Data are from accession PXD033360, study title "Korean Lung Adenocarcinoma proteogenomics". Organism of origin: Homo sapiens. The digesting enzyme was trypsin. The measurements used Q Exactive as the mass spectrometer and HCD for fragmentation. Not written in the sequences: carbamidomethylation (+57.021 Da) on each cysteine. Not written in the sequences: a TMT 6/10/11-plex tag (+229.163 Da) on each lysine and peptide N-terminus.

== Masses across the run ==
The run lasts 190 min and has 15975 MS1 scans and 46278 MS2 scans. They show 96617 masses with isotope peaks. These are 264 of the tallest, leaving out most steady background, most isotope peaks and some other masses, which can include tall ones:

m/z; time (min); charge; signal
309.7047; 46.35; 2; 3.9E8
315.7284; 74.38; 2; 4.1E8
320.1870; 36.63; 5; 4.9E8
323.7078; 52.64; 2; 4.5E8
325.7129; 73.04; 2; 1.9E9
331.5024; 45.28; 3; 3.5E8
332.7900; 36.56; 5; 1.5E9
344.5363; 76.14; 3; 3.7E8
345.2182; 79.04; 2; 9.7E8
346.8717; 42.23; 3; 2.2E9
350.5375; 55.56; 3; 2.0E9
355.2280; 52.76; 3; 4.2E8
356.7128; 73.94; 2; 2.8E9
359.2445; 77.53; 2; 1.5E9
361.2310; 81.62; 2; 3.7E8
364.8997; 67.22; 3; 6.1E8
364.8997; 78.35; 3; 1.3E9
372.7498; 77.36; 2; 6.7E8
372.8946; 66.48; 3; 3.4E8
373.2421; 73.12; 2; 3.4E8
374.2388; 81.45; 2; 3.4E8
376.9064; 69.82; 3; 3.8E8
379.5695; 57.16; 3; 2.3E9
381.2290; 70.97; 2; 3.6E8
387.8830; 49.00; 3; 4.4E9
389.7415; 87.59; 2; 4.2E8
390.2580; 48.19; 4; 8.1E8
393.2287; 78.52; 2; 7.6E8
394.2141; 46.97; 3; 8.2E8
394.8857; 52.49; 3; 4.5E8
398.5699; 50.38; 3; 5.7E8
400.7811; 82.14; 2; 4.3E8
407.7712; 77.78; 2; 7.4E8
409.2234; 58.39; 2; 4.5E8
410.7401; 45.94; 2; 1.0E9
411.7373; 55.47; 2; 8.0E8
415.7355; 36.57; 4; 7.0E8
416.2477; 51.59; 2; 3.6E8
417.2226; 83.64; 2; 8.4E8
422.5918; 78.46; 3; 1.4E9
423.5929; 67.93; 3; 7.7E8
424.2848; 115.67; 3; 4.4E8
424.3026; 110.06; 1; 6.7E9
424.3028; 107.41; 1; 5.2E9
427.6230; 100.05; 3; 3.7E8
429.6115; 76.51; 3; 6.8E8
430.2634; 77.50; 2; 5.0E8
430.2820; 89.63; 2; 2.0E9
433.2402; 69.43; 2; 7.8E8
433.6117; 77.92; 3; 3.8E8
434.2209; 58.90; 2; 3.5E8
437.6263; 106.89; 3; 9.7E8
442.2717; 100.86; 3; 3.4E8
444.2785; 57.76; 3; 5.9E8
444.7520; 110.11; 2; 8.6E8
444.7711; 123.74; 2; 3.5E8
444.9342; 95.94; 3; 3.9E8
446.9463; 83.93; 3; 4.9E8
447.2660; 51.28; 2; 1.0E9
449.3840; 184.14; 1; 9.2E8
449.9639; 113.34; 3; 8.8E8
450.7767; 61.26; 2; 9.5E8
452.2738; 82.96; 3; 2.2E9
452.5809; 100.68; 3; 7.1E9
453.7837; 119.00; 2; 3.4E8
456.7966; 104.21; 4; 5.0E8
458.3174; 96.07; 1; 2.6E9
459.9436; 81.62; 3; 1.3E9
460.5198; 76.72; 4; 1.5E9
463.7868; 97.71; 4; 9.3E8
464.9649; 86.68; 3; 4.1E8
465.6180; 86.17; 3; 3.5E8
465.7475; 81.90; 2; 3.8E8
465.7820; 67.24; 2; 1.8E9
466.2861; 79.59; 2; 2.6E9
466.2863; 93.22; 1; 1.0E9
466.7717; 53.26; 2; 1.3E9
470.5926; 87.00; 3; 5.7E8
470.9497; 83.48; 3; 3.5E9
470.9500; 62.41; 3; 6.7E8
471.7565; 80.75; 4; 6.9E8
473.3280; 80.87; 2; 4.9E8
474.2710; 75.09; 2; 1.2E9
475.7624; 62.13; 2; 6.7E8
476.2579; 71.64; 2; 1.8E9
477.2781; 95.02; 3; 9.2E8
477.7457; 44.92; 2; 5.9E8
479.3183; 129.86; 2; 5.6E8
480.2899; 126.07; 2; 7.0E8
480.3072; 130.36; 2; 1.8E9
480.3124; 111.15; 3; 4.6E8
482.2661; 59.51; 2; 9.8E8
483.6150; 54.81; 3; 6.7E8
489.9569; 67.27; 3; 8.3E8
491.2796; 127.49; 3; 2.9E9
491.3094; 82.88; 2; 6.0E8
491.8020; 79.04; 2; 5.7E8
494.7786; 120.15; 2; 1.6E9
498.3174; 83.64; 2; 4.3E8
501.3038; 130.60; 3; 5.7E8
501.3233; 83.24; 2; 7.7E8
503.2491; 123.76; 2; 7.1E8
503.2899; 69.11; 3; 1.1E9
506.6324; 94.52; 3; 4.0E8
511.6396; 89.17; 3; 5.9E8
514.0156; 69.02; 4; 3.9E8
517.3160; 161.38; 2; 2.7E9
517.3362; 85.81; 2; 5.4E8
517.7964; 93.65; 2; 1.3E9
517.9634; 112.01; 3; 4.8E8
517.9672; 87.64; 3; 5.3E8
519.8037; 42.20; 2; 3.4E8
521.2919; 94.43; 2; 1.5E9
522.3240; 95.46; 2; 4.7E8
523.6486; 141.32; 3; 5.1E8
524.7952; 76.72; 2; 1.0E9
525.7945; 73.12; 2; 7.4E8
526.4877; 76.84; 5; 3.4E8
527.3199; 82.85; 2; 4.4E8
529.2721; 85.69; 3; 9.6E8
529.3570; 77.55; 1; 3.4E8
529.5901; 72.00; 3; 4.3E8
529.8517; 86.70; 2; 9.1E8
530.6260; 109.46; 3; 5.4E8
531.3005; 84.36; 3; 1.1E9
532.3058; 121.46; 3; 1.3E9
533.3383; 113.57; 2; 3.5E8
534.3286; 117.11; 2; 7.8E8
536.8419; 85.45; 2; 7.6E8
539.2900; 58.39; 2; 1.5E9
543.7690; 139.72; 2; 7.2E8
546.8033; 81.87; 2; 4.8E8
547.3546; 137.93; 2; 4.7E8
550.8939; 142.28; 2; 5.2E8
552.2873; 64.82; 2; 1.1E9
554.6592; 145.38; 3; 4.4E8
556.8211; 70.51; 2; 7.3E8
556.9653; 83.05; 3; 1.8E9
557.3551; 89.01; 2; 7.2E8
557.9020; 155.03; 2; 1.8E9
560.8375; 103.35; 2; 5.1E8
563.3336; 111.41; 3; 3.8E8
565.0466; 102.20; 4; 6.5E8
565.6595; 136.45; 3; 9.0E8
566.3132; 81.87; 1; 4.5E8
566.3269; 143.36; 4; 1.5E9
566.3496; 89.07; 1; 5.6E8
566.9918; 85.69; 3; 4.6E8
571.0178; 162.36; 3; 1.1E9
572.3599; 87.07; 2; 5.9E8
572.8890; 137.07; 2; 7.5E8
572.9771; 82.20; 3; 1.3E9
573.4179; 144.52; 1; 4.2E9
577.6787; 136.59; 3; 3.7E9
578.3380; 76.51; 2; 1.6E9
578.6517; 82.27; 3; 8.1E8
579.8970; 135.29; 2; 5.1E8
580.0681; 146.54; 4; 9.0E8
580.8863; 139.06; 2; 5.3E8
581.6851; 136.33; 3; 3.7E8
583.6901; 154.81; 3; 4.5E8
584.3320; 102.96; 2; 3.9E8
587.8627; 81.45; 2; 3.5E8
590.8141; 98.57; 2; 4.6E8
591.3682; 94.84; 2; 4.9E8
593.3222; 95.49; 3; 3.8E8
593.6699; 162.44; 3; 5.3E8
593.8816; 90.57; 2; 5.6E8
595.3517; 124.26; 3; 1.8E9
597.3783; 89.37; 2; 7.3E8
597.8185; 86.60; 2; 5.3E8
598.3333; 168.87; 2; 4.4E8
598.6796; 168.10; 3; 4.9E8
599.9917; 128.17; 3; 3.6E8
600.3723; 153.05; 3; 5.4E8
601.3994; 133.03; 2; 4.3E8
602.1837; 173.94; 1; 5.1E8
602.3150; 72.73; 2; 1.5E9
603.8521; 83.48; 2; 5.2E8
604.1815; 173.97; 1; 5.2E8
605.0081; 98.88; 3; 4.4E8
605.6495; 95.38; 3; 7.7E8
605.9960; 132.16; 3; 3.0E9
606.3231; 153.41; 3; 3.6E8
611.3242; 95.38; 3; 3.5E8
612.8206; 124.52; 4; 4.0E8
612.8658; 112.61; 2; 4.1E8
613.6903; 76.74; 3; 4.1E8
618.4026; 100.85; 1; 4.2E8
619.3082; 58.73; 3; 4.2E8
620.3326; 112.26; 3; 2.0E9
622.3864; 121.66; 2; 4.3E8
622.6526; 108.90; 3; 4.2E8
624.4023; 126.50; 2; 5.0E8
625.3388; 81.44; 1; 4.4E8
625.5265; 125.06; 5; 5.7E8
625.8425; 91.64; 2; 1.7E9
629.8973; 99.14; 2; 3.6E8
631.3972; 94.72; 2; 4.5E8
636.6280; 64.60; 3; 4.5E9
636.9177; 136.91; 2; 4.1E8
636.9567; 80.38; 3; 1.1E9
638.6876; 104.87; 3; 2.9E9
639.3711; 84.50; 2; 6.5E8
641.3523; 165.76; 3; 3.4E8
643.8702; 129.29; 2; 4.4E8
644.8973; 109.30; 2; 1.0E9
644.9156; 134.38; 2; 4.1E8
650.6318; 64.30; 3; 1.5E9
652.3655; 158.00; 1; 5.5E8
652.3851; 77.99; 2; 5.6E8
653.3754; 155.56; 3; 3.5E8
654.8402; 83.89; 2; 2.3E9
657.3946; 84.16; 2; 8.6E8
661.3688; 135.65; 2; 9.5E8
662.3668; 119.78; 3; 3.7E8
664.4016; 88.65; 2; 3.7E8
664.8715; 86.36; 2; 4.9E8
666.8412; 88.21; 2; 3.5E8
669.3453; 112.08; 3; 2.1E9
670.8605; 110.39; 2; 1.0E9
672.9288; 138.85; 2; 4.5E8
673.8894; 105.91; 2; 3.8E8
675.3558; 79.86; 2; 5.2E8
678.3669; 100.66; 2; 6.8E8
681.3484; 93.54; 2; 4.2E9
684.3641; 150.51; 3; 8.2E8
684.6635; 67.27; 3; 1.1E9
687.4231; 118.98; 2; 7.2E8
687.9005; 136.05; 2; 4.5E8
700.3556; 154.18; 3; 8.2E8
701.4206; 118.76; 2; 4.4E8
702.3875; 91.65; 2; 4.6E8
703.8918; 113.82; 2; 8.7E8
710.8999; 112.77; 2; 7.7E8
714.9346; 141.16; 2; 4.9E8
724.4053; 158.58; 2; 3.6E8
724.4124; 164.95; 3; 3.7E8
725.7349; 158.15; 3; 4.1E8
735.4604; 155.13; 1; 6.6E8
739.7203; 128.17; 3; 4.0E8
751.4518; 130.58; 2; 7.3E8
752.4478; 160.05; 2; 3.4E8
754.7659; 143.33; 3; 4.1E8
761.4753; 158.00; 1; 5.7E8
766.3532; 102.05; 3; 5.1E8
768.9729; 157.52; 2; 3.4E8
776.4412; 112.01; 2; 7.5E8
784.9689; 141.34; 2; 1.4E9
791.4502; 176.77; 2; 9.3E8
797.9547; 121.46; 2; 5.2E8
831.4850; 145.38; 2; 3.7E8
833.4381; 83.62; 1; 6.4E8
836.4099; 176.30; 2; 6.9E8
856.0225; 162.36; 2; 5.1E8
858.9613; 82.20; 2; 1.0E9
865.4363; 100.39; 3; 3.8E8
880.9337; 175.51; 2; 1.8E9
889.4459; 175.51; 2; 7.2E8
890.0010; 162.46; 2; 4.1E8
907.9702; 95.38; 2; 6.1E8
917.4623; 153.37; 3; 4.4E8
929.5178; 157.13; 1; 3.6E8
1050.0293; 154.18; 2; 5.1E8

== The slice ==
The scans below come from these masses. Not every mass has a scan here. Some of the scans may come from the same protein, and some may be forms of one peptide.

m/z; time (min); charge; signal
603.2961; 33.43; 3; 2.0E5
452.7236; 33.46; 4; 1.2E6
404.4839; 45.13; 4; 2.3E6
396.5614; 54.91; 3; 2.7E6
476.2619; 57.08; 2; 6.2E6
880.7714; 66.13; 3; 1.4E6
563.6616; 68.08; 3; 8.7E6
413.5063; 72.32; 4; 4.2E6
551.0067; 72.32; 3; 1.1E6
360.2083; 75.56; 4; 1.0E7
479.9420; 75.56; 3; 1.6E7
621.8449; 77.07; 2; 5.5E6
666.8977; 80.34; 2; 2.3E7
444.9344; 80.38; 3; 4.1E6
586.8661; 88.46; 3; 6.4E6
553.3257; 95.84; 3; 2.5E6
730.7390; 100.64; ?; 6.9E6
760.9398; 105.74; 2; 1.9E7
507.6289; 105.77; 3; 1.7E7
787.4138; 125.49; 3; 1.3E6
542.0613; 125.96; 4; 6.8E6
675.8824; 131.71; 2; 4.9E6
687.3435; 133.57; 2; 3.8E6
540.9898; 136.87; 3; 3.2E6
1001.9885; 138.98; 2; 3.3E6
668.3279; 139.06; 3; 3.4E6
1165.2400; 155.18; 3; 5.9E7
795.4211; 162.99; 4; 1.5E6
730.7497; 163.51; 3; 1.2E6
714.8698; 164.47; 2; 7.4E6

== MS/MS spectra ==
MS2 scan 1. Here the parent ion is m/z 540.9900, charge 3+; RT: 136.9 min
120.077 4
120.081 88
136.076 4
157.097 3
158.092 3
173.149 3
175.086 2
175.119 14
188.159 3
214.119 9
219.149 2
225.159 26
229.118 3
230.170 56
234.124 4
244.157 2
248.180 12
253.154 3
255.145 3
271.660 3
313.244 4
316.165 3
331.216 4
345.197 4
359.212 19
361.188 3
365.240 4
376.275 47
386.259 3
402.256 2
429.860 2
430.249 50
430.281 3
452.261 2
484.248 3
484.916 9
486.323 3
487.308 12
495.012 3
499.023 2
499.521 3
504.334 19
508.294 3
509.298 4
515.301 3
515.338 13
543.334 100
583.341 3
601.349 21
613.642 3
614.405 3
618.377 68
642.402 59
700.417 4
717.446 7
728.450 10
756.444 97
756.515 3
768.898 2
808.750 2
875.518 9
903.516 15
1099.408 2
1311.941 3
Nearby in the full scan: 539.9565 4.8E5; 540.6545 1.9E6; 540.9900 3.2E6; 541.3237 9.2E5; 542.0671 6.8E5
Top candidate: EAIVNFVNQK isolated at M+1 - 99%
Protein: Gamma-parvin (PARVG, Q9HBI0)
Annotation: 120.081 is F immonium, 214.119 is int VN, 230.170 is whole tag, 244.157 is y2-NH3^2, 331.216 is a1, 359.212 is b1, 361.188 is int VNF, 376.275 is y1, 402.256 is a2, 430.249 is b2, 486.323 is y2-H2O, 487.308 is y2-NH3, 504.334 is y2, 515.338 is a3, 543.334 is b3, 601.349 is y3-NH3, 614.405 is a4, 618.377 is y3, 642.402 is b4, 700.417 is y4-NH3, 717.446 is y4, 728.450 is a5, 756.444 is b5, 875.518 is a6, 903.516 is b6

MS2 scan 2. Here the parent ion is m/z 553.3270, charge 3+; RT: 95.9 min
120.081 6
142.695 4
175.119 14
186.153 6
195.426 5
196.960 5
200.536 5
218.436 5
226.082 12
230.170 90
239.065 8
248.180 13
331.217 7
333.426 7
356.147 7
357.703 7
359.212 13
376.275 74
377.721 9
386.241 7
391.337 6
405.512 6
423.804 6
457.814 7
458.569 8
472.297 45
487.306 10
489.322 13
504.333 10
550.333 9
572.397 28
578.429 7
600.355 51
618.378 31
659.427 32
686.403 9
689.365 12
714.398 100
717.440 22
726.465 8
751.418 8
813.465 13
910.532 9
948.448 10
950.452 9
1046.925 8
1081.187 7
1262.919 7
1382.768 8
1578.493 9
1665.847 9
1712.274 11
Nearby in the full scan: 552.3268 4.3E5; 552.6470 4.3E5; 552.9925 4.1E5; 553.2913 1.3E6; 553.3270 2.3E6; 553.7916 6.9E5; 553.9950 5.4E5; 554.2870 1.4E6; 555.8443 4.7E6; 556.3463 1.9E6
Top candidate: ELQNVQVNQK - 99%
Protein: Inositol-trisphosphate 3-kinase B (ITPKB, P27987)
Annotation: 230.170 is whole tag, 331.217 is a1, 359.212 is b1, 376.275 is y1, 472.297 is b2, 487.306 is y2-NH3, 504.333 is y2, 600.355 is b3, 618.378 is y3, 686.403 is a4, 714.398 is b4, 717.440 is y4, 813.465 is b5

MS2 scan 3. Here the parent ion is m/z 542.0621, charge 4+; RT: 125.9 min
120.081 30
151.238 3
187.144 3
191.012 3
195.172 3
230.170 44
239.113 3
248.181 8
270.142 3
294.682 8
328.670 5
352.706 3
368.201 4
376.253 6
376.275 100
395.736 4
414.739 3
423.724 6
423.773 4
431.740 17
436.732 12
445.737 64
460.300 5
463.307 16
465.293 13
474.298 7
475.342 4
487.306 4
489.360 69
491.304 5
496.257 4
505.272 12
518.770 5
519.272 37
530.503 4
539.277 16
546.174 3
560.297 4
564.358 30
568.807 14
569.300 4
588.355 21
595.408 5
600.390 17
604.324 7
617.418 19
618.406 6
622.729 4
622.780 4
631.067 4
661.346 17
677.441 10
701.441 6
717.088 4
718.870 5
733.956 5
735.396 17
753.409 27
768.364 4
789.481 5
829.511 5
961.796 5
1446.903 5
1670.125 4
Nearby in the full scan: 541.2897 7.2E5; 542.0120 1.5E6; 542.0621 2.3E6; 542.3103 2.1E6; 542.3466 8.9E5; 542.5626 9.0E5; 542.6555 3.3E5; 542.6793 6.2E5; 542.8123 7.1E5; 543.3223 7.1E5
Top candidate: HGDLTHFVANNLQLK - 99%
Protein: BLOC-1-related complex subunit 6 (BORCS6, Q96GS4)
Annotation: 120.081 is F immonium, 230.170 is whole tag, 239.113 is int TH, 270.142 is b3^2, 368.201 is b5-H2O^2, 376.275 is y1, 436.732 is b6-H2O^2, 445.737 is b6^2, 489.360 is y2, 519.272 is b7^2, 539.277 is b3, 568.807 is b8^2, 600.390 is y3-NH3, 604.324 is b9^2, 617.418 is y3, 661.346 is b10^2, 735.396 is b5-H2O, 753.409 is b5

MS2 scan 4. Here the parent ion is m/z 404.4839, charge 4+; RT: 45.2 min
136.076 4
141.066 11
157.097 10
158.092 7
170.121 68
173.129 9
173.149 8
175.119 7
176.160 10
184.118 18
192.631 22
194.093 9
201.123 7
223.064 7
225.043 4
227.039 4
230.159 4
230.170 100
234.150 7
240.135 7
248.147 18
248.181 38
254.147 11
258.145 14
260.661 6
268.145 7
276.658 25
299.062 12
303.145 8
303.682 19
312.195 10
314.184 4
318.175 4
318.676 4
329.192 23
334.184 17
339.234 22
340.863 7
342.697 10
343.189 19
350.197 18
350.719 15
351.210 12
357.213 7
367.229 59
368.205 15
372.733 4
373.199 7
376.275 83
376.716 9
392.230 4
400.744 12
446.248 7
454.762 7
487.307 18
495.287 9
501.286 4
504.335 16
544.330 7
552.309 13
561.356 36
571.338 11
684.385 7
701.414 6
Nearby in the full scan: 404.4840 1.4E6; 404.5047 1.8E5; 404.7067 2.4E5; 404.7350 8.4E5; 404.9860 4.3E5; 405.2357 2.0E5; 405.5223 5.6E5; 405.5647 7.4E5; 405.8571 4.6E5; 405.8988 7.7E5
Top candidate: HQRTLM(+15.99)PEK isolated at M+1 - 80%; HQRTLMP(+15.99)EK isolated at M+1 - 10%
The doubt is over which residue is modified.
Protein: Small ribosomal subunit protein uS7m (MRPS7, Q9Y2R9)
Annotation under the best match: 184.118 is b1^2, 230.170 is whole tag, 248.147 is b2^2, 339.234 is a1, 367.229 is b1, 368.205 is b4-NH3^2, 376.275 is y1, 487.307 is y2-H2O, 495.287 is b2

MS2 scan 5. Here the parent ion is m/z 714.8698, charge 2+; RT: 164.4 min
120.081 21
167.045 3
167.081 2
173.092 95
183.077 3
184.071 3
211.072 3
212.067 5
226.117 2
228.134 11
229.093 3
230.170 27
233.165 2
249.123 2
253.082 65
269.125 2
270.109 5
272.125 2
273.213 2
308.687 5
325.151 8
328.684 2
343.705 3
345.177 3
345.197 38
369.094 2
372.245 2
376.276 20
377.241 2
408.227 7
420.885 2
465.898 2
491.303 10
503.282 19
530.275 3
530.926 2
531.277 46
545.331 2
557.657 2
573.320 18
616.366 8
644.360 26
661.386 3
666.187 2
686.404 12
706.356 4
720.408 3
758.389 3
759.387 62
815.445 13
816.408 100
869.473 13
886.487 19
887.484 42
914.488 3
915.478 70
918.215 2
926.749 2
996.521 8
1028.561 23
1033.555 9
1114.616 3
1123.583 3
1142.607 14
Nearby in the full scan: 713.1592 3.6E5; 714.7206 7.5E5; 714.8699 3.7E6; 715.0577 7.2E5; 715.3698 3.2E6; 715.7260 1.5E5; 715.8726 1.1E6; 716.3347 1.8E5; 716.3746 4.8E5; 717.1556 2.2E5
Top candidate: DWIDGVLNNPG - 99%
Protein: Azurocidin (AZU1, P20160)
Annotation: 173.092 is y2, 228.134 is int LN, 229.093 is int NN, 230.170 is whole tag, 269.125 is y3-H2O, 270.109 is y3-NH3, 272.125 is int DGV, 345.197 is b1, 503.282 is a2, 531.277 is b2, 616.366 is a3, 644.360 is b3, 706.356 is parent-NH3^2, 759.387 is b4, 816.408 is b5, 887.484 is a6, 915.478 is b6, 1028.561 is b7, 1114.616 is a8, 1142.607 is b8

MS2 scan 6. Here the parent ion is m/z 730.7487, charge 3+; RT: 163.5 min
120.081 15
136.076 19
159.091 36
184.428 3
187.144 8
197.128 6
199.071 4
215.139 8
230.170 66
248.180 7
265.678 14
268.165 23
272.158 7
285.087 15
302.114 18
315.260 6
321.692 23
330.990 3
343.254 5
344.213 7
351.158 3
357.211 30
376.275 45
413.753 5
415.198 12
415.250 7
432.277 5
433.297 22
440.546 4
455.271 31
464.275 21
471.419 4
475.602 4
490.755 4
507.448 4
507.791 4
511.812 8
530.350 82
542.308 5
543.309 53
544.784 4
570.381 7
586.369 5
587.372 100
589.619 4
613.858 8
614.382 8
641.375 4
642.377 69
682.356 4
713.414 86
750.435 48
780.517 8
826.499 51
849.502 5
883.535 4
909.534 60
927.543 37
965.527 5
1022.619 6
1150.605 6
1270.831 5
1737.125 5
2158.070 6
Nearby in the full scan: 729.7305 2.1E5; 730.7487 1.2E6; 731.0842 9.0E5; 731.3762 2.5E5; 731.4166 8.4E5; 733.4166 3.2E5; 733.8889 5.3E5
Top candidate: NAQVALTIWDVYGPGK - 99%
Protein: Phosphatidylinositol 3-kinase catalytic subunit type 3 (PIK3C3, Q8NEB9)
Annotation: 136.076 is Y immonium, 159.091 is W immonium, 187.144 is int LT-CO, 197.128 is int LT-H2O, 215.139 is int LT, 230.170 is whole tag, 265.678 is y3^2, 302.114 is int WD, 344.213 is b1, 376.275 is y1, 415.198 is int IWD, 415.250 is b2, 433.297 is y2, 530.350 is y3, 543.309 is b3, 587.372 is y4, 614.382 is a4, 642.377 is b4, 713.414 is b5, 750.435 is y5, 826.499 is b6, 849.502 is y6, 909.534 is b7-H2O, 927.543 is b7, 1022.619 is b8-H2O, 1150.605 is y8

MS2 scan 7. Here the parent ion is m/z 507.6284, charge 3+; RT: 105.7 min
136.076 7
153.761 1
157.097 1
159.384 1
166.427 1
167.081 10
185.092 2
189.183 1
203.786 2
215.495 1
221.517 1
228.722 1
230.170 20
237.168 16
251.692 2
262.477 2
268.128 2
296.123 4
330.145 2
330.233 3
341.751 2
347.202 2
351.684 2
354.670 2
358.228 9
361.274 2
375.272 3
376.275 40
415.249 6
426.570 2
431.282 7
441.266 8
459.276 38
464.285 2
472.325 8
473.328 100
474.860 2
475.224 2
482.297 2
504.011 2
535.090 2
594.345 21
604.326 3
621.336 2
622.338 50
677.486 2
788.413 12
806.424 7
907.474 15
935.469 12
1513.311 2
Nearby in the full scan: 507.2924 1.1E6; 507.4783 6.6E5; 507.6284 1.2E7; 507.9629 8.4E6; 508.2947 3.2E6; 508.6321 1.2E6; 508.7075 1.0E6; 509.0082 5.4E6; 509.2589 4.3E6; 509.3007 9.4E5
Top candidate: GATYPSEIPK - 99%
Protein: LIM domain only protein 7 (LMO7, Q8WWI1)
Annotation: 136.076 is Y immonium, 157.097 is int PS-CO, 167.081 is int PS-H2O, 185.092 is int PS, 230.170 is whole tag, 237.168 is y2^2, 330.233 is a2, 358.228 is b2, 376.275 is y1, 431.282 is a3, 441.266 is b3-H2O, 459.276 is b3, 473.328 is y2, 594.345 is a4, 604.326 is b4-H2O, 622.338 is b4, 788.413 is b6-H2O, 806.424 is b6, 907.474 is a7, 935.469 is b7

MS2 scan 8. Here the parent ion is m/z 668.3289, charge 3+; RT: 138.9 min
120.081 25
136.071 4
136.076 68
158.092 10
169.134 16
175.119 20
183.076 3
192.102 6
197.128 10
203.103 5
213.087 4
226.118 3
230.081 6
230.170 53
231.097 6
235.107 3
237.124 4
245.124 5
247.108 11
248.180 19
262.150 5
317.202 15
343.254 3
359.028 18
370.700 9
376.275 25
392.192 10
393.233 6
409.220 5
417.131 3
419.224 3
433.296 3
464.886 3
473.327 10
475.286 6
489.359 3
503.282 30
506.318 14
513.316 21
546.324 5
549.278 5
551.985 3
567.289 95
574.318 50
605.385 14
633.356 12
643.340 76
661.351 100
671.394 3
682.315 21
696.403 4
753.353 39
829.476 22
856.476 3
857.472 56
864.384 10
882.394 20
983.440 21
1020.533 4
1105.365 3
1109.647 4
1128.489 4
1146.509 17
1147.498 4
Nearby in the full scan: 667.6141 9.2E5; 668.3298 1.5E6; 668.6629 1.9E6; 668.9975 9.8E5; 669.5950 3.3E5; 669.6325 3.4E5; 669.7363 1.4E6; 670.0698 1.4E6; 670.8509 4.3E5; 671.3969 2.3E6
Top candidate: SWASPVYTEADGTFSR - 99%
Protein: a variant or close relative of LIM domain only protein 7 (LMO7, Q8WWI1)
Annotation: 120.081 is F immonium, 136.076 is Y immonium, 158.092 is y1-NH3, 169.134 is int PV-CO, 175.119 is y1, 197.128 is int PV, 203.103 is int TE-CO, 213.087 is int TE-H2O, 230.170 is whole tag, 231.097 is int TE, 235.107 is int FS, 245.124 is y2-NH3, 262.150 is y2, 317.202 is b1, 392.192 is y3-NH3, 409.220 is y3, 475.286 is a2, 503.282 is b2, 546.324 is a3, 549.278 is y5-H2O, 567.289 is y5, 574.318 is b3, 633.356 is a4, 643.340 is b4-H2O, 661.351 is b4, 682.315 is y6, 753.353 is y7, 829.476 is a6, 857.472 is b6, 864.384 is y8-H2O, 882.394 is y8, 983.440 is y9, 1020.533 is b7, 1128.489 is y10-H2O, 1146.509 is y10

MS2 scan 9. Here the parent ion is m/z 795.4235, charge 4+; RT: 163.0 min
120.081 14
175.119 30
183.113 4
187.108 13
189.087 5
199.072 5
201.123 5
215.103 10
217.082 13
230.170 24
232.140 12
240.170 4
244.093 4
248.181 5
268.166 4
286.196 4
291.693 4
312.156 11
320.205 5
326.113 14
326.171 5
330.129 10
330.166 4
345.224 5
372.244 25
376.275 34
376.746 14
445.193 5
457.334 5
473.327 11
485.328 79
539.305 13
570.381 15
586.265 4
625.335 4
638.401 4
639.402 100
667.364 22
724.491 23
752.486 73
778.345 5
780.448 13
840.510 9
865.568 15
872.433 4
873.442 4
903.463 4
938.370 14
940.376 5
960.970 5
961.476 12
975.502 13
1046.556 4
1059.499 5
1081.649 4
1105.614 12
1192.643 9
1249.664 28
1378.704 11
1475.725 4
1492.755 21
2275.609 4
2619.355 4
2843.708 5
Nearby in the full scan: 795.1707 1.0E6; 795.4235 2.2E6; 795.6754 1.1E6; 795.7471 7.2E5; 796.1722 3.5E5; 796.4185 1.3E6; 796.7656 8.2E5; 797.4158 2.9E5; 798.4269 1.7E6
Top candidate: AALPGILSELDVDVNEGSLM(+15.99)ELQGHIGR - 90%
Protein: Nuclear pore complex protein Nup205 (NUP205, Q92621)
Annotation: 175.119 is y1, 183.113 is int LS-H2O, 187.108 is int DV-CO, 189.087 is int SE-CO, 199.072 is int SE-H2O, 201.123 is int LS, 215.103 is int DV, 217.082 is int SE, 230.170 is whole tag, 232.140 is y2, 244.093 is int NE, 268.166 is int LPG, 312.156 is int LSE-H2O, 330.129 is int DVD, 330.166 is int LSE, 345.224 is y3, 372.244 is b2, 445.193 is int SELD, 457.334 is a3, 485.328 is b3, 539.305 is y5, 639.402 is b5, 667.364 is y6, 724.491 is a6, 752.486 is b6, 780.448 is y7, 865.568 is b7, 1081.649 is b9, 1105.614 is y10-CH4SO, 1192.643 is y11-CH4SO, 1249.664 is y12-CH4SO, 1378.704 is y13-CH4SO, 1492.755 is y14-CH4SO

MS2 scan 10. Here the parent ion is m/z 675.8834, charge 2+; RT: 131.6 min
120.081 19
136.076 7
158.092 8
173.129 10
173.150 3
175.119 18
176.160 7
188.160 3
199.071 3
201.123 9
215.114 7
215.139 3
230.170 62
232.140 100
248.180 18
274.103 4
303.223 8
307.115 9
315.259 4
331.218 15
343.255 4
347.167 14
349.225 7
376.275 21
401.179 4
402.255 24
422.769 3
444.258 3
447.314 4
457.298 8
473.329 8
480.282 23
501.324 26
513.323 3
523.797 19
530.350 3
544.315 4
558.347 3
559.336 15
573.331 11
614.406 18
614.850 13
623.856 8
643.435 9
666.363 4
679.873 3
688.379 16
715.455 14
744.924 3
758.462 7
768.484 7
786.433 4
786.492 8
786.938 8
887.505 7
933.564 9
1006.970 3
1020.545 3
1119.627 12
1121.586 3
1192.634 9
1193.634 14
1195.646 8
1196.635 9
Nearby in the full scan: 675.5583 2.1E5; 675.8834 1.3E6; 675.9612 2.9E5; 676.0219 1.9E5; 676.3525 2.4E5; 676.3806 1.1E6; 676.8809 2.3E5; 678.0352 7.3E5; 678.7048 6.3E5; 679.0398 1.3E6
Top candidate: TAVLTAFAN(+0.98)GR - 99%
Protein: Actin-like protein 6A (ACTL6A, O96019) (or a close relative)
Annotation: 120.081 is F immonium, 158.092 is y1-NH3, 175.119 is y1, 215.114 is y2-NH3, 215.139 is int LT, 230.170 is whole tag, 232.140 is y2, 303.223 is a1, 331.218 is b1, 347.167 is y3, 401.179 is y4-NH3, 402.255 is b2, 473.329 is a3, 501.324 is b3, 614.406 is b4, 715.455 is b5, 768.484 is b6-H2O, 786.492 is b6, 933.564 is b7, 1020.545 is y10, 1119.627 is b9

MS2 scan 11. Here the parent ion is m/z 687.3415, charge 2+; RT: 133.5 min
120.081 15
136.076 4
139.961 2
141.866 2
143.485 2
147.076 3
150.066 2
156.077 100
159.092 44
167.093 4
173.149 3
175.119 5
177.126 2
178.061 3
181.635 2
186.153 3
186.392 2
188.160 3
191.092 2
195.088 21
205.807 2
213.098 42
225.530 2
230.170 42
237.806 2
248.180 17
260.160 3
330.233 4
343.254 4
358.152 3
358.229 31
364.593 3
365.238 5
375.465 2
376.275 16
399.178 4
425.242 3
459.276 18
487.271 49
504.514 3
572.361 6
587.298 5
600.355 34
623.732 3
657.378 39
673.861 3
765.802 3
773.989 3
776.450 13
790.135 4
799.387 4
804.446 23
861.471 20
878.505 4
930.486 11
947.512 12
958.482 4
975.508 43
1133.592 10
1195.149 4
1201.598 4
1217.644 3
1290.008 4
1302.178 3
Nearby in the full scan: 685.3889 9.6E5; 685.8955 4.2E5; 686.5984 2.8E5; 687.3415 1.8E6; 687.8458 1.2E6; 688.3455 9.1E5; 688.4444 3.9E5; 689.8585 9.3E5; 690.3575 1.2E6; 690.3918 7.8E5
Top candidate: QEIGFGNWGH - 99%
Protein: Mid1-interacting protein 1 (MID1IP1, Q9NPA3)
Annotation: 120.081 is F immonium, 156.077 is y1, 159.092 is W immonium, 195.088 is y2-H2O, 213.098 is y2, 230.170 is whole tag, 330.233 is a1, 358.152 is int GNW, 358.229 is b1, 399.178 is y3, 459.276 is a2, 487.271 is b2, 572.361 is a3, 600.355 is b3, 657.378 is b4, 776.450 is a5, 804.446 is b5, 861.471 is b6, 947.512 is a7, 958.482 is b7-NH3, 975.508 is b7

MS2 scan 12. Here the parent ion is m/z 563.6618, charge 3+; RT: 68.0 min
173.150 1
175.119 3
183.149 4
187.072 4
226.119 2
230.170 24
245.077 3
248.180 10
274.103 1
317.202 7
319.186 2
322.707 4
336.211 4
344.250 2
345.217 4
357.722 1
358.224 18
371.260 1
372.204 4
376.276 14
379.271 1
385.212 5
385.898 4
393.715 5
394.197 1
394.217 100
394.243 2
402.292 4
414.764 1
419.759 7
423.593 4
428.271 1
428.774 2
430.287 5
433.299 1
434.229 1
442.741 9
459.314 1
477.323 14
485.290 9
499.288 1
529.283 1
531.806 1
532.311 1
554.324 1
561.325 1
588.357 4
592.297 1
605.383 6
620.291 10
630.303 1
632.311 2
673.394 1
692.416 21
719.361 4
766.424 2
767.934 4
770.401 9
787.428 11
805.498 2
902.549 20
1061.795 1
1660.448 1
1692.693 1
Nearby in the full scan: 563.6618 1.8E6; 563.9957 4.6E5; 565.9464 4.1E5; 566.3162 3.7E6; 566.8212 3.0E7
Top candidate: RQGTDPISQTK - 99%
Protein: Kinesin light chain 4 (KLC4, Q9NSK0)
Annotation: 230.170 is whole tag, 274.103 is int GTD, 376.276 is y1, 385.212 is b5-H2O^2, 394.217 is b5^2, 394.243 is y5-H2O^2, 434.229 is b6-NH3^2, 442.741 is b6^2, 459.314 is y2-H2O, 477.323 is y2, 499.288 is b7^2, 554.324 is b3-NH3, 588.357 is y3-NH3, 605.383 is y3, 692.416 is y4, 770.401 is b5-NH3, 787.428 is b5, 805.498 is y5, 902.549 is y6

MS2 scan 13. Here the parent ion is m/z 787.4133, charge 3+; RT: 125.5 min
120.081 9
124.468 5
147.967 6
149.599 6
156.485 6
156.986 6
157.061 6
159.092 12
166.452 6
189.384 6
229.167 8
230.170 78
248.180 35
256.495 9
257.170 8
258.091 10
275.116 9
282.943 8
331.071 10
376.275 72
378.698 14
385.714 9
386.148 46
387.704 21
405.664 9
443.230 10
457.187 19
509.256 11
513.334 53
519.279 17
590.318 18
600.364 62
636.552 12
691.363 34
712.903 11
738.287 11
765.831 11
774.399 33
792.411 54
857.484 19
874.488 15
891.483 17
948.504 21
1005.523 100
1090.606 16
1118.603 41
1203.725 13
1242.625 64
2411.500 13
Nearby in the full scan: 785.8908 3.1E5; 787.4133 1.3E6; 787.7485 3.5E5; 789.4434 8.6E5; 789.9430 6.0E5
Top candidate: GTMATTVGGLPCQAWSHK - 99%
Protein: Hepatocyte growth factor-like protein (MST1, P26927)
Annotation: 159.092 is W immonium, 230.170 is whole tag, 257.170 is y2^2, 258.091 is int PC, 376.275 is y1, 386.148 is int PCQ, 457.187 is int PCQA, 513.334 is y2, 519.279 is b3, 590.318 is b4, 600.364 is y3, 691.363 is b5, 774.399 is b6-H2O, 792.411 is b6, 857.484 is y5, 891.483 is b7, 948.504 is b8, 1005.523 is b9, 1090.606 is a10, 1118.603 is b10, 1242.625 is y8

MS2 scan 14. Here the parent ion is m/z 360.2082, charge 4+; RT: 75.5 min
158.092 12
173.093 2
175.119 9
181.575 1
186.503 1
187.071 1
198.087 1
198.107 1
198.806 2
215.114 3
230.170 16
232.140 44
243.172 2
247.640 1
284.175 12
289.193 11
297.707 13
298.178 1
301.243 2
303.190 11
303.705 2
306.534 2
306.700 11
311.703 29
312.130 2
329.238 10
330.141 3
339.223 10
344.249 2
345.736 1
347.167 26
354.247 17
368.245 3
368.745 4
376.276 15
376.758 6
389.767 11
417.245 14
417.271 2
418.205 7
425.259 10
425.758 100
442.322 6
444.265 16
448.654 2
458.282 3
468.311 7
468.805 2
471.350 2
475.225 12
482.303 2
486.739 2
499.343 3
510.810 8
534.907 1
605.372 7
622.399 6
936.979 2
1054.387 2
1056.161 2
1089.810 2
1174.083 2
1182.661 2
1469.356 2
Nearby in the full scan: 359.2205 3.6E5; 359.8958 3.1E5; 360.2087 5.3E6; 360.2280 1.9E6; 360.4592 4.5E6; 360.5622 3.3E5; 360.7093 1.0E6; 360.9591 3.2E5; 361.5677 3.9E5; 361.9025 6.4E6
Top candidate: RVHIDIGADGR - 99%
Protein: Heterogeneous nuclear ribonucleoprotein H3 (HNRNPH3, P31942)
Annotation: 158.092 is y1-NH3, 175.119 is y1, 187.071 is int AD, 215.114 is y2-NH3, 230.170 is whole tag, 232.140 is y2, 243.172 is b2^2, 284.175 is b5^3, 303.190 is b3-NH3^2, 311.703 is b3^2, 330.141 is y3-NH3, 347.167 is y3, 368.245 is b4^2, 417.245 is b5-NH3^2, 418.205 is y4, 425.758 is b5^2, 468.311 is b2-NH3, 475.225 is y5, 482.303 is b6^2, 510.810 is b7^2, 605.372 is b3-NH3, 622.399 is b3

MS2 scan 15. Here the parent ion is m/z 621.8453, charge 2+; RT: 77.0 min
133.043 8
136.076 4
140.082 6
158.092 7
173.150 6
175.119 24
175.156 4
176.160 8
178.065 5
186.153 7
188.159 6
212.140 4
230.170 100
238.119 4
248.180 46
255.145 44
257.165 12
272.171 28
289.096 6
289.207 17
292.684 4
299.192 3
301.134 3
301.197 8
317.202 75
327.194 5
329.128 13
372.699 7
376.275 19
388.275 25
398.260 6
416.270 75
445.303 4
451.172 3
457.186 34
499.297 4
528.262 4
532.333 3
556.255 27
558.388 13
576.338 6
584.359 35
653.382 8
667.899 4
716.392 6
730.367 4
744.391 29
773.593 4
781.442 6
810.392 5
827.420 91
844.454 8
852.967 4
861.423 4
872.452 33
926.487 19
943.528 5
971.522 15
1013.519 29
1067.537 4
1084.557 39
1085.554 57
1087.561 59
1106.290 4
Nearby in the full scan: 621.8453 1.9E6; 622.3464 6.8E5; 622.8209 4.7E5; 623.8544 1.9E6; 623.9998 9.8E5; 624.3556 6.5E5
Top candidate: SVPACQVPR - 99%
Protein: Ribonuclease P protein subunit p38 (RPP38, P78345)
Annotation: 133.043 is C(cam) immonium, 158.092 is y1-NH3, 175.119 is y1, 230.170 is whole tag, 255.145 is y2-NH3, 272.171 is y2, 289.096 is int CQ, 289.207 is a1, 317.202 is b1, 329.128 is int PAC, 388.275 is a2, 398.260 is b2-H2O, 416.270 is b2, 457.186 is int PACQ, 499.297 is y4, 556.255 is int PACQV, 584.359 is b4, 716.392 is a5, 730.367 is y6, 744.391 is b5, 810.392 is y7-NH3, 827.420 is y7, 844.454 is a6, 872.452 is b6, 926.487 is y8, 943.528 is a7, 971.522 is b7

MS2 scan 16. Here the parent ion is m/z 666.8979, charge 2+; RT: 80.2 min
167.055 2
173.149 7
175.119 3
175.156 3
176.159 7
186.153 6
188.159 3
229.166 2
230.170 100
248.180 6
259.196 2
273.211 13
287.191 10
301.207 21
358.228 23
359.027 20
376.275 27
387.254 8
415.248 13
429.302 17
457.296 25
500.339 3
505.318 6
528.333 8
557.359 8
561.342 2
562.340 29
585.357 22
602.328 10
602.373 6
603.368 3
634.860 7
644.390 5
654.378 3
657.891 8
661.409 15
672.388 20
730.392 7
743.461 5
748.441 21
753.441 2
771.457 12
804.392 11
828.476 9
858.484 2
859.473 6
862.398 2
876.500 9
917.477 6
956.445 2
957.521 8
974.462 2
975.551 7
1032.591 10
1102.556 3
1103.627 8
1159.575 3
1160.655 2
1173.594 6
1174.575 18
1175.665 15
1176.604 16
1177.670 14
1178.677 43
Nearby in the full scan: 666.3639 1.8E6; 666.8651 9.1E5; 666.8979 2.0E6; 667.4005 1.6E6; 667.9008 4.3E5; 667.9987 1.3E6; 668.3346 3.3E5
Top candidate: AGVQSVGEK - 99%
Protein: Zinc finger CCCH domain-containing protein 18 (ZC3H18, Q86VM9)
Annotation: 230.170 is whole tag, 273.211 is a1, 301.207 is b1, 358.228 is b2, 376.275 is y1, 429.302 is a3, 457.296 is b3, 505.318 is y2, 557.359 is a4, 562.340 is y3, 585.357 is b4, 644.390 is a5, 654.378 is b5-H2O, 657.891 is parent-H2O^2, 661.409 is y4, 672.388 is b5, 743.461 is a6, 748.441 is y5, 753.441 is b6-H2O, 771.457 is b6, 828.476 is b7, 858.484 is y6-H2O, 859.473 is y6-NH3, 876.500 is y6, 957.521 is b8, 1032.591 is y8

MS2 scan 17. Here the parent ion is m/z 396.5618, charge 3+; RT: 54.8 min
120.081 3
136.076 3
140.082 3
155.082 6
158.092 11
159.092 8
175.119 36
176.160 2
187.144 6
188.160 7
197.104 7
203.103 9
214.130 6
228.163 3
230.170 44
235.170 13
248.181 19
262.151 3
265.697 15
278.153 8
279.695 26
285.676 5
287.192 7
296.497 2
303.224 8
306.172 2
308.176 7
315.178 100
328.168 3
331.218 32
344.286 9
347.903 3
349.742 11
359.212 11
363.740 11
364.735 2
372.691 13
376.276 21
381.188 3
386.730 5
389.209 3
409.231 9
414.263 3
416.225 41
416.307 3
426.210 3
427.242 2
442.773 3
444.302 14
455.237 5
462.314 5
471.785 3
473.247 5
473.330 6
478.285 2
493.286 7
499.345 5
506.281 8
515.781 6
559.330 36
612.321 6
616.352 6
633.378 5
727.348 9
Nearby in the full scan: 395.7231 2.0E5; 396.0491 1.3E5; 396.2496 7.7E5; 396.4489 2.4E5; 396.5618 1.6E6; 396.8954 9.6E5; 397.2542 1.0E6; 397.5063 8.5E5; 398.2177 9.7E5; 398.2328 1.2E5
Top candidate: TLDGRGPSR - 99%
Protein: Flavin reductase (NADPH) (BLVRB, P30043)
Annotation: 155.082 is int GP, 158.092 is y1-NH3, 175.119 is y1, 214.130 is int GR, 230.170 is whole tag, 262.151 is y2, 278.153 is y5-NH3^2, 303.224 is a1, 306.172 is y6-H2O^2, 315.178 is y6^2, 331.218 is b1, 372.691 is y7^2, 386.730 is b5^2, 416.225 is y4, 416.307 is a2, 444.302 is b2, 559.330 is b3, 612.321 is y6-NH3, 616.352 is b4, 727.348 is y7-NH3

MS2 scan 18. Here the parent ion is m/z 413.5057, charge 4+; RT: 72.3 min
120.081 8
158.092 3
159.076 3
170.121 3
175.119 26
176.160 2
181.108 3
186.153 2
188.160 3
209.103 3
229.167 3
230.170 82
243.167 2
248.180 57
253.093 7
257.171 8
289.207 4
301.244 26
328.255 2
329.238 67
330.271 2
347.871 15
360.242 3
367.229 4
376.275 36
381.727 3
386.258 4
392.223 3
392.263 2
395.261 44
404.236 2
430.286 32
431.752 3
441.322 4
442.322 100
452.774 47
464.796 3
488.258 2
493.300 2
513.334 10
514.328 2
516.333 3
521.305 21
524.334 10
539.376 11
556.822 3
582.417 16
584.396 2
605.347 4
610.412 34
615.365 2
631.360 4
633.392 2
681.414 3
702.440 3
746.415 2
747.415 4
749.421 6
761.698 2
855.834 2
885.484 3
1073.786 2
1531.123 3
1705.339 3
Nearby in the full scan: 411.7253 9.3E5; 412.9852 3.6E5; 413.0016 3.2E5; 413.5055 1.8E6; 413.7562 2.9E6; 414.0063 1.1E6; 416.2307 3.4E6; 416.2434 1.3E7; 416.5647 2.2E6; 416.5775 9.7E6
Top candidate: VLPAHDASKVR - 99%
Protein: Filamin-C (FLNC, Q14315)
Annotation: 158.092 is y1-NH3, 159.076 is int AS, 175.119 is y1, 181.108 is int AH-CO, 209.103 is int AH, 230.170 is whole tag, 253.093 is int HD, 301.244 is a1, 329.238 is b1, 347.871 is y7^3, 386.258 is y5-H2O^2, 395.261 is y5^2, 431.752 is b6^2, 442.322 is b2, 452.774 is y6^2, 516.333 is int ASK, 521.305 is y7^2, 539.376 is b3, 556.822 is y8^2, 582.417 is a4, 605.347 is y9^2, 610.412 is b4, 631.360 is int DASK

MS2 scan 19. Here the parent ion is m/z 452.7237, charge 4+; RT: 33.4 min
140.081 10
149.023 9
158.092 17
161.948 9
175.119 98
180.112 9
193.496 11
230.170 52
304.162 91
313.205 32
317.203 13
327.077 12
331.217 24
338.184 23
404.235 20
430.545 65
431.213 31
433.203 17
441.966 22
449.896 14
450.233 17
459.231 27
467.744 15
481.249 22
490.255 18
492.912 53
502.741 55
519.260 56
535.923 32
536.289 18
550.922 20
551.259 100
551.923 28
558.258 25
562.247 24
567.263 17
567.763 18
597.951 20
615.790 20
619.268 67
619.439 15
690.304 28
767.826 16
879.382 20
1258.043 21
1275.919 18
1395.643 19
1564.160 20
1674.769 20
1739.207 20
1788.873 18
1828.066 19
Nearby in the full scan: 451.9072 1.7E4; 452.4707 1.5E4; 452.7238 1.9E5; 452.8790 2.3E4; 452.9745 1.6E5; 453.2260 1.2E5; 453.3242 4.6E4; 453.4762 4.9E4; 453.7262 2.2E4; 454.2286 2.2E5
Top candidate: SSDREGTRAGEEER - 99%
Protein: LIM domain only protein 7 (LMO7, Q8WWI1)
Annotation: 158.092 is y1-NH3, 175.119 is y1, 230.170 is whole tag, 304.162 is y2, 317.203 is b1, 338.184 is b4^2, 404.235 is b2, 430.545 is y11^3, 431.213 is b6^2, 433.203 is y3, 459.231 is b11^3, 502.741 is y9^2, 519.260 is b3, 558.258 is y10-H2O^2, 562.247 is y4, 567.263 is y10^2, 567.763 is y10^2+i, 619.268 is y5, 690.304 is y6

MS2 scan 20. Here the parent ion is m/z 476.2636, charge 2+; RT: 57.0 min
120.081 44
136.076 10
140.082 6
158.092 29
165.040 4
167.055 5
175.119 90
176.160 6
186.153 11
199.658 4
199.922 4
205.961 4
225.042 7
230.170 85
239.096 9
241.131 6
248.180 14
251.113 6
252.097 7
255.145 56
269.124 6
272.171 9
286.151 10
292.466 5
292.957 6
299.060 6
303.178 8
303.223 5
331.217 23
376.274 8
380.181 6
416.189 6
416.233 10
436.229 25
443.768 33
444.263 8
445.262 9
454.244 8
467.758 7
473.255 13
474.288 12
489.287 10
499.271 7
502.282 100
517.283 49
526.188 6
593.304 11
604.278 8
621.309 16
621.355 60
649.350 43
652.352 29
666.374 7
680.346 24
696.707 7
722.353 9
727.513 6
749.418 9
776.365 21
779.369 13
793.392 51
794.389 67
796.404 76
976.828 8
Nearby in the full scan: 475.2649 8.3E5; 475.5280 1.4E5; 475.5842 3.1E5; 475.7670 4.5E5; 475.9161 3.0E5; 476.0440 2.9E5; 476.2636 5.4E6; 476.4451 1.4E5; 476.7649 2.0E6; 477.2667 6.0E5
Top candidate: TGGGFQR - 90%
Protein: Nuclear pore complex protein Nup205 (NUP205, Q92621)
Annotation: 120.081 is F immonium, 158.092 is y1-NH3, 175.119 is y1, 230.170 is whole tag, 286.151 is y2-NH3, 303.178 is y2, 303.223 is a1, 331.217 is b1, 445.262 is b3, 474.288 is a4, 502.282 is b4, 604.278 is y6-NH3, 621.309 is y6, 621.355 is a5, 649.350 is b5

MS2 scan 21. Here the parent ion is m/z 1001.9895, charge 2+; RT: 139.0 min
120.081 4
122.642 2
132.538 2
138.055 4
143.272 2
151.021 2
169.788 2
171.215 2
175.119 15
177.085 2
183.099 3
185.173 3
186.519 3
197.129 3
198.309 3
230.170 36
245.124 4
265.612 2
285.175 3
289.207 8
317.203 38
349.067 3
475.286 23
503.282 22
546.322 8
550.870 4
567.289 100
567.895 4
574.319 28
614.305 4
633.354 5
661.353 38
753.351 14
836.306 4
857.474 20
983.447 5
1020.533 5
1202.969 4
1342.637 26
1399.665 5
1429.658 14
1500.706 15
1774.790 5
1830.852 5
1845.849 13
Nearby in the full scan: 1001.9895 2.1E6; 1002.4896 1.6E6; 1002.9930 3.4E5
The same neutral mass as scan 8, at another charge and at about the same time. The peaks in common include that scan's b3, b4, b6, b7, y1, y5, y7 and y9.
Top candidate: SWASPVYTEADGTFSR - 99%
Protein: a variant or close relative of LIM domain only protein 7 (LMO7, Q8WWI1)
Annotation: 120.081 is F immonium, 175.119 is y1, 197.129 is int PV, 230.170 is whole tag, 245.124 is y2-NH3, 289.207 is a1, 317.203 is b1, 475.286 is a2, 503.282 is b2, 546.322 is a3, 567.289 is y5, 574.319 is b3, 633.354 is a4, 661.353 is b4, 753.351 is y7, 857.474 is b6, 983.447 is y9, 1020.533 is b7, 1342.637 is y12, 1429.658 is y13, 1500.706 is y14

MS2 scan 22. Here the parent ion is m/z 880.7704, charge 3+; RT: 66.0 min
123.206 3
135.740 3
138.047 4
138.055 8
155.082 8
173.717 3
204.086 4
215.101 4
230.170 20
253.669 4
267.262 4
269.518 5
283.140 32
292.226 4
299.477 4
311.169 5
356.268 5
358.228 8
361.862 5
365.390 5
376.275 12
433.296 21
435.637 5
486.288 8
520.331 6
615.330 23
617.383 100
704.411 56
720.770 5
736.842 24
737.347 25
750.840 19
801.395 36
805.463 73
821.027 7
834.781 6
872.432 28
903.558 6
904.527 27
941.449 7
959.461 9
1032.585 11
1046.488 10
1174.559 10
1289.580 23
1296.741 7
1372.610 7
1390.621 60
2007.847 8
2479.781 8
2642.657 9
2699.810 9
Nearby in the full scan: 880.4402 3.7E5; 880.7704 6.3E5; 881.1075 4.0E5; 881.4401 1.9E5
Top candidate: QQEGEASSQDM(+15.99)TAQVTSPSGK - 90%
Protein: Filamin-C (FLNC, Q14315)
Annotation: 230.170 is whole tag, 358.228 is b1, 376.275 is y1, 433.296 is y2, 486.288 is b2, 520.331 is y3, 615.330 is b3, 617.383 is y4, 704.411 is y5, 801.395 is b5, 805.463 is y6, 872.432 is b6, 904.527 is y7, 941.449 is b7-H2O, 959.461 is b7, 1032.585 is y8, 1046.488 is b8, 1174.559 is b9, 1289.580 is b10, 1372.610 is b11-CH4SO

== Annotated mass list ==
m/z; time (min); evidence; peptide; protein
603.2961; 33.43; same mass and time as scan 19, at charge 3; SSDREGTRAGEEER; LMO7
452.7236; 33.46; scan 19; SSDREGTRAGEEER; LMO7
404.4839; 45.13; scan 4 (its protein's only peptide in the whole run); HQRTLM(+15.99)PEK isolated at M+1 (site uncertain); MRPS7 (rests on one peptide)
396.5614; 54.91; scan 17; TLDGRGPSR; BLVRB
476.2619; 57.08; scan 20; TGGGFQR; NUP205
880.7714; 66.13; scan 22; QQEGEASSQDM(+15.99)TAQVTSPSGK; FLNC
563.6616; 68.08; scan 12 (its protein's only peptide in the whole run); RQGTDPISQTK; KLC4 (rests on one peptide)
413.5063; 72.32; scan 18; VLPAHDASKVR; FLNC
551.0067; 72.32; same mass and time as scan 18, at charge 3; VLPAHDASKVR; FLNC
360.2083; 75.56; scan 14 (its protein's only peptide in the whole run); RVHIDIGADGR; HNRNPH3 (rests on one peptide)
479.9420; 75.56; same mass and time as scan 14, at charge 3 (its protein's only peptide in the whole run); RVHIDIGADGR; HNRNPH3 (rests on one peptide)
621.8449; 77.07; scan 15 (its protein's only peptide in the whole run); SVPACQVPR; RPP38 (rests on one peptide)
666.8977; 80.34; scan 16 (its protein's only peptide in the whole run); AGVQSVGEK; ZC3H18 (rests on one peptide)
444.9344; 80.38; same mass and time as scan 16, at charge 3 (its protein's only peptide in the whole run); AGVQSVGEK; ZC3H18 (rests on one peptide)
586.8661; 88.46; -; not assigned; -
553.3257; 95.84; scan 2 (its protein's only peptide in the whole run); ELQNVQVNQK; ITPKB (rests on one peptide)
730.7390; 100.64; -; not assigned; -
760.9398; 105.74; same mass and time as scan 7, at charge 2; GATYPSEIPK; LMO7
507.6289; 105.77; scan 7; GATYPSEIPK; LMO7
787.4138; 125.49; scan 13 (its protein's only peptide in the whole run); GTMATTVGGLPCQAWSHK; MST1 (rests on one peptide)
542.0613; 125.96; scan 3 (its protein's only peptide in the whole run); HGDLTHFVANNLQLK; BORCS6 (rests on one peptide)
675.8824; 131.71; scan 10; TAVLTAFAN(+0.98)GR; ACTL6A (or a close relative)
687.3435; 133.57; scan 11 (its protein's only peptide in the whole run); QEIGFGNWGH; MID1IP1 (rests on one peptide)
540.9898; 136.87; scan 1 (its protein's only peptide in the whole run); EAIVNFVNQK isolated at M+1; PARVG (rests on one peptide)
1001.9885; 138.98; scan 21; SWASPVYTEADGTFSR; a variant or close relative of LMO7
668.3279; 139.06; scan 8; SWASPVYTEADGTFSR; a variant or close relative of LMO7
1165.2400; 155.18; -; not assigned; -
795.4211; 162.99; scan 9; AALPGILSELDVDVNEGSLM(+15.99)ELQGHIGR; NUP205
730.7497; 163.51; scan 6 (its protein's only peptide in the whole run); NAQVALTIWDVYGPGK; PIK3C3 (rests on one peptide)
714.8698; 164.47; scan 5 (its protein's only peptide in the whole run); DWIDGVLNNPG; AZU1 (rests on one peptide)

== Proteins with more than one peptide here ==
- Scans 7, 8, 19 and 21: 3 peptides of LIM domain only protein 7 (LMO7, Q8WWI1) or of its close relatives.
- Scans 9 and 20: 2 peptides of Nuclear pore complex protein Nup205 (NUP205, Q92621). These scans cover residues 1410-1416 and 1683-1710 of its 2012 residues.
- Scans 18 and 22: 2 peptides of Filamin-C (FLNC, Q14315). These scans cover residues 1533-1543 and 2240-2260 of its 2725 residues.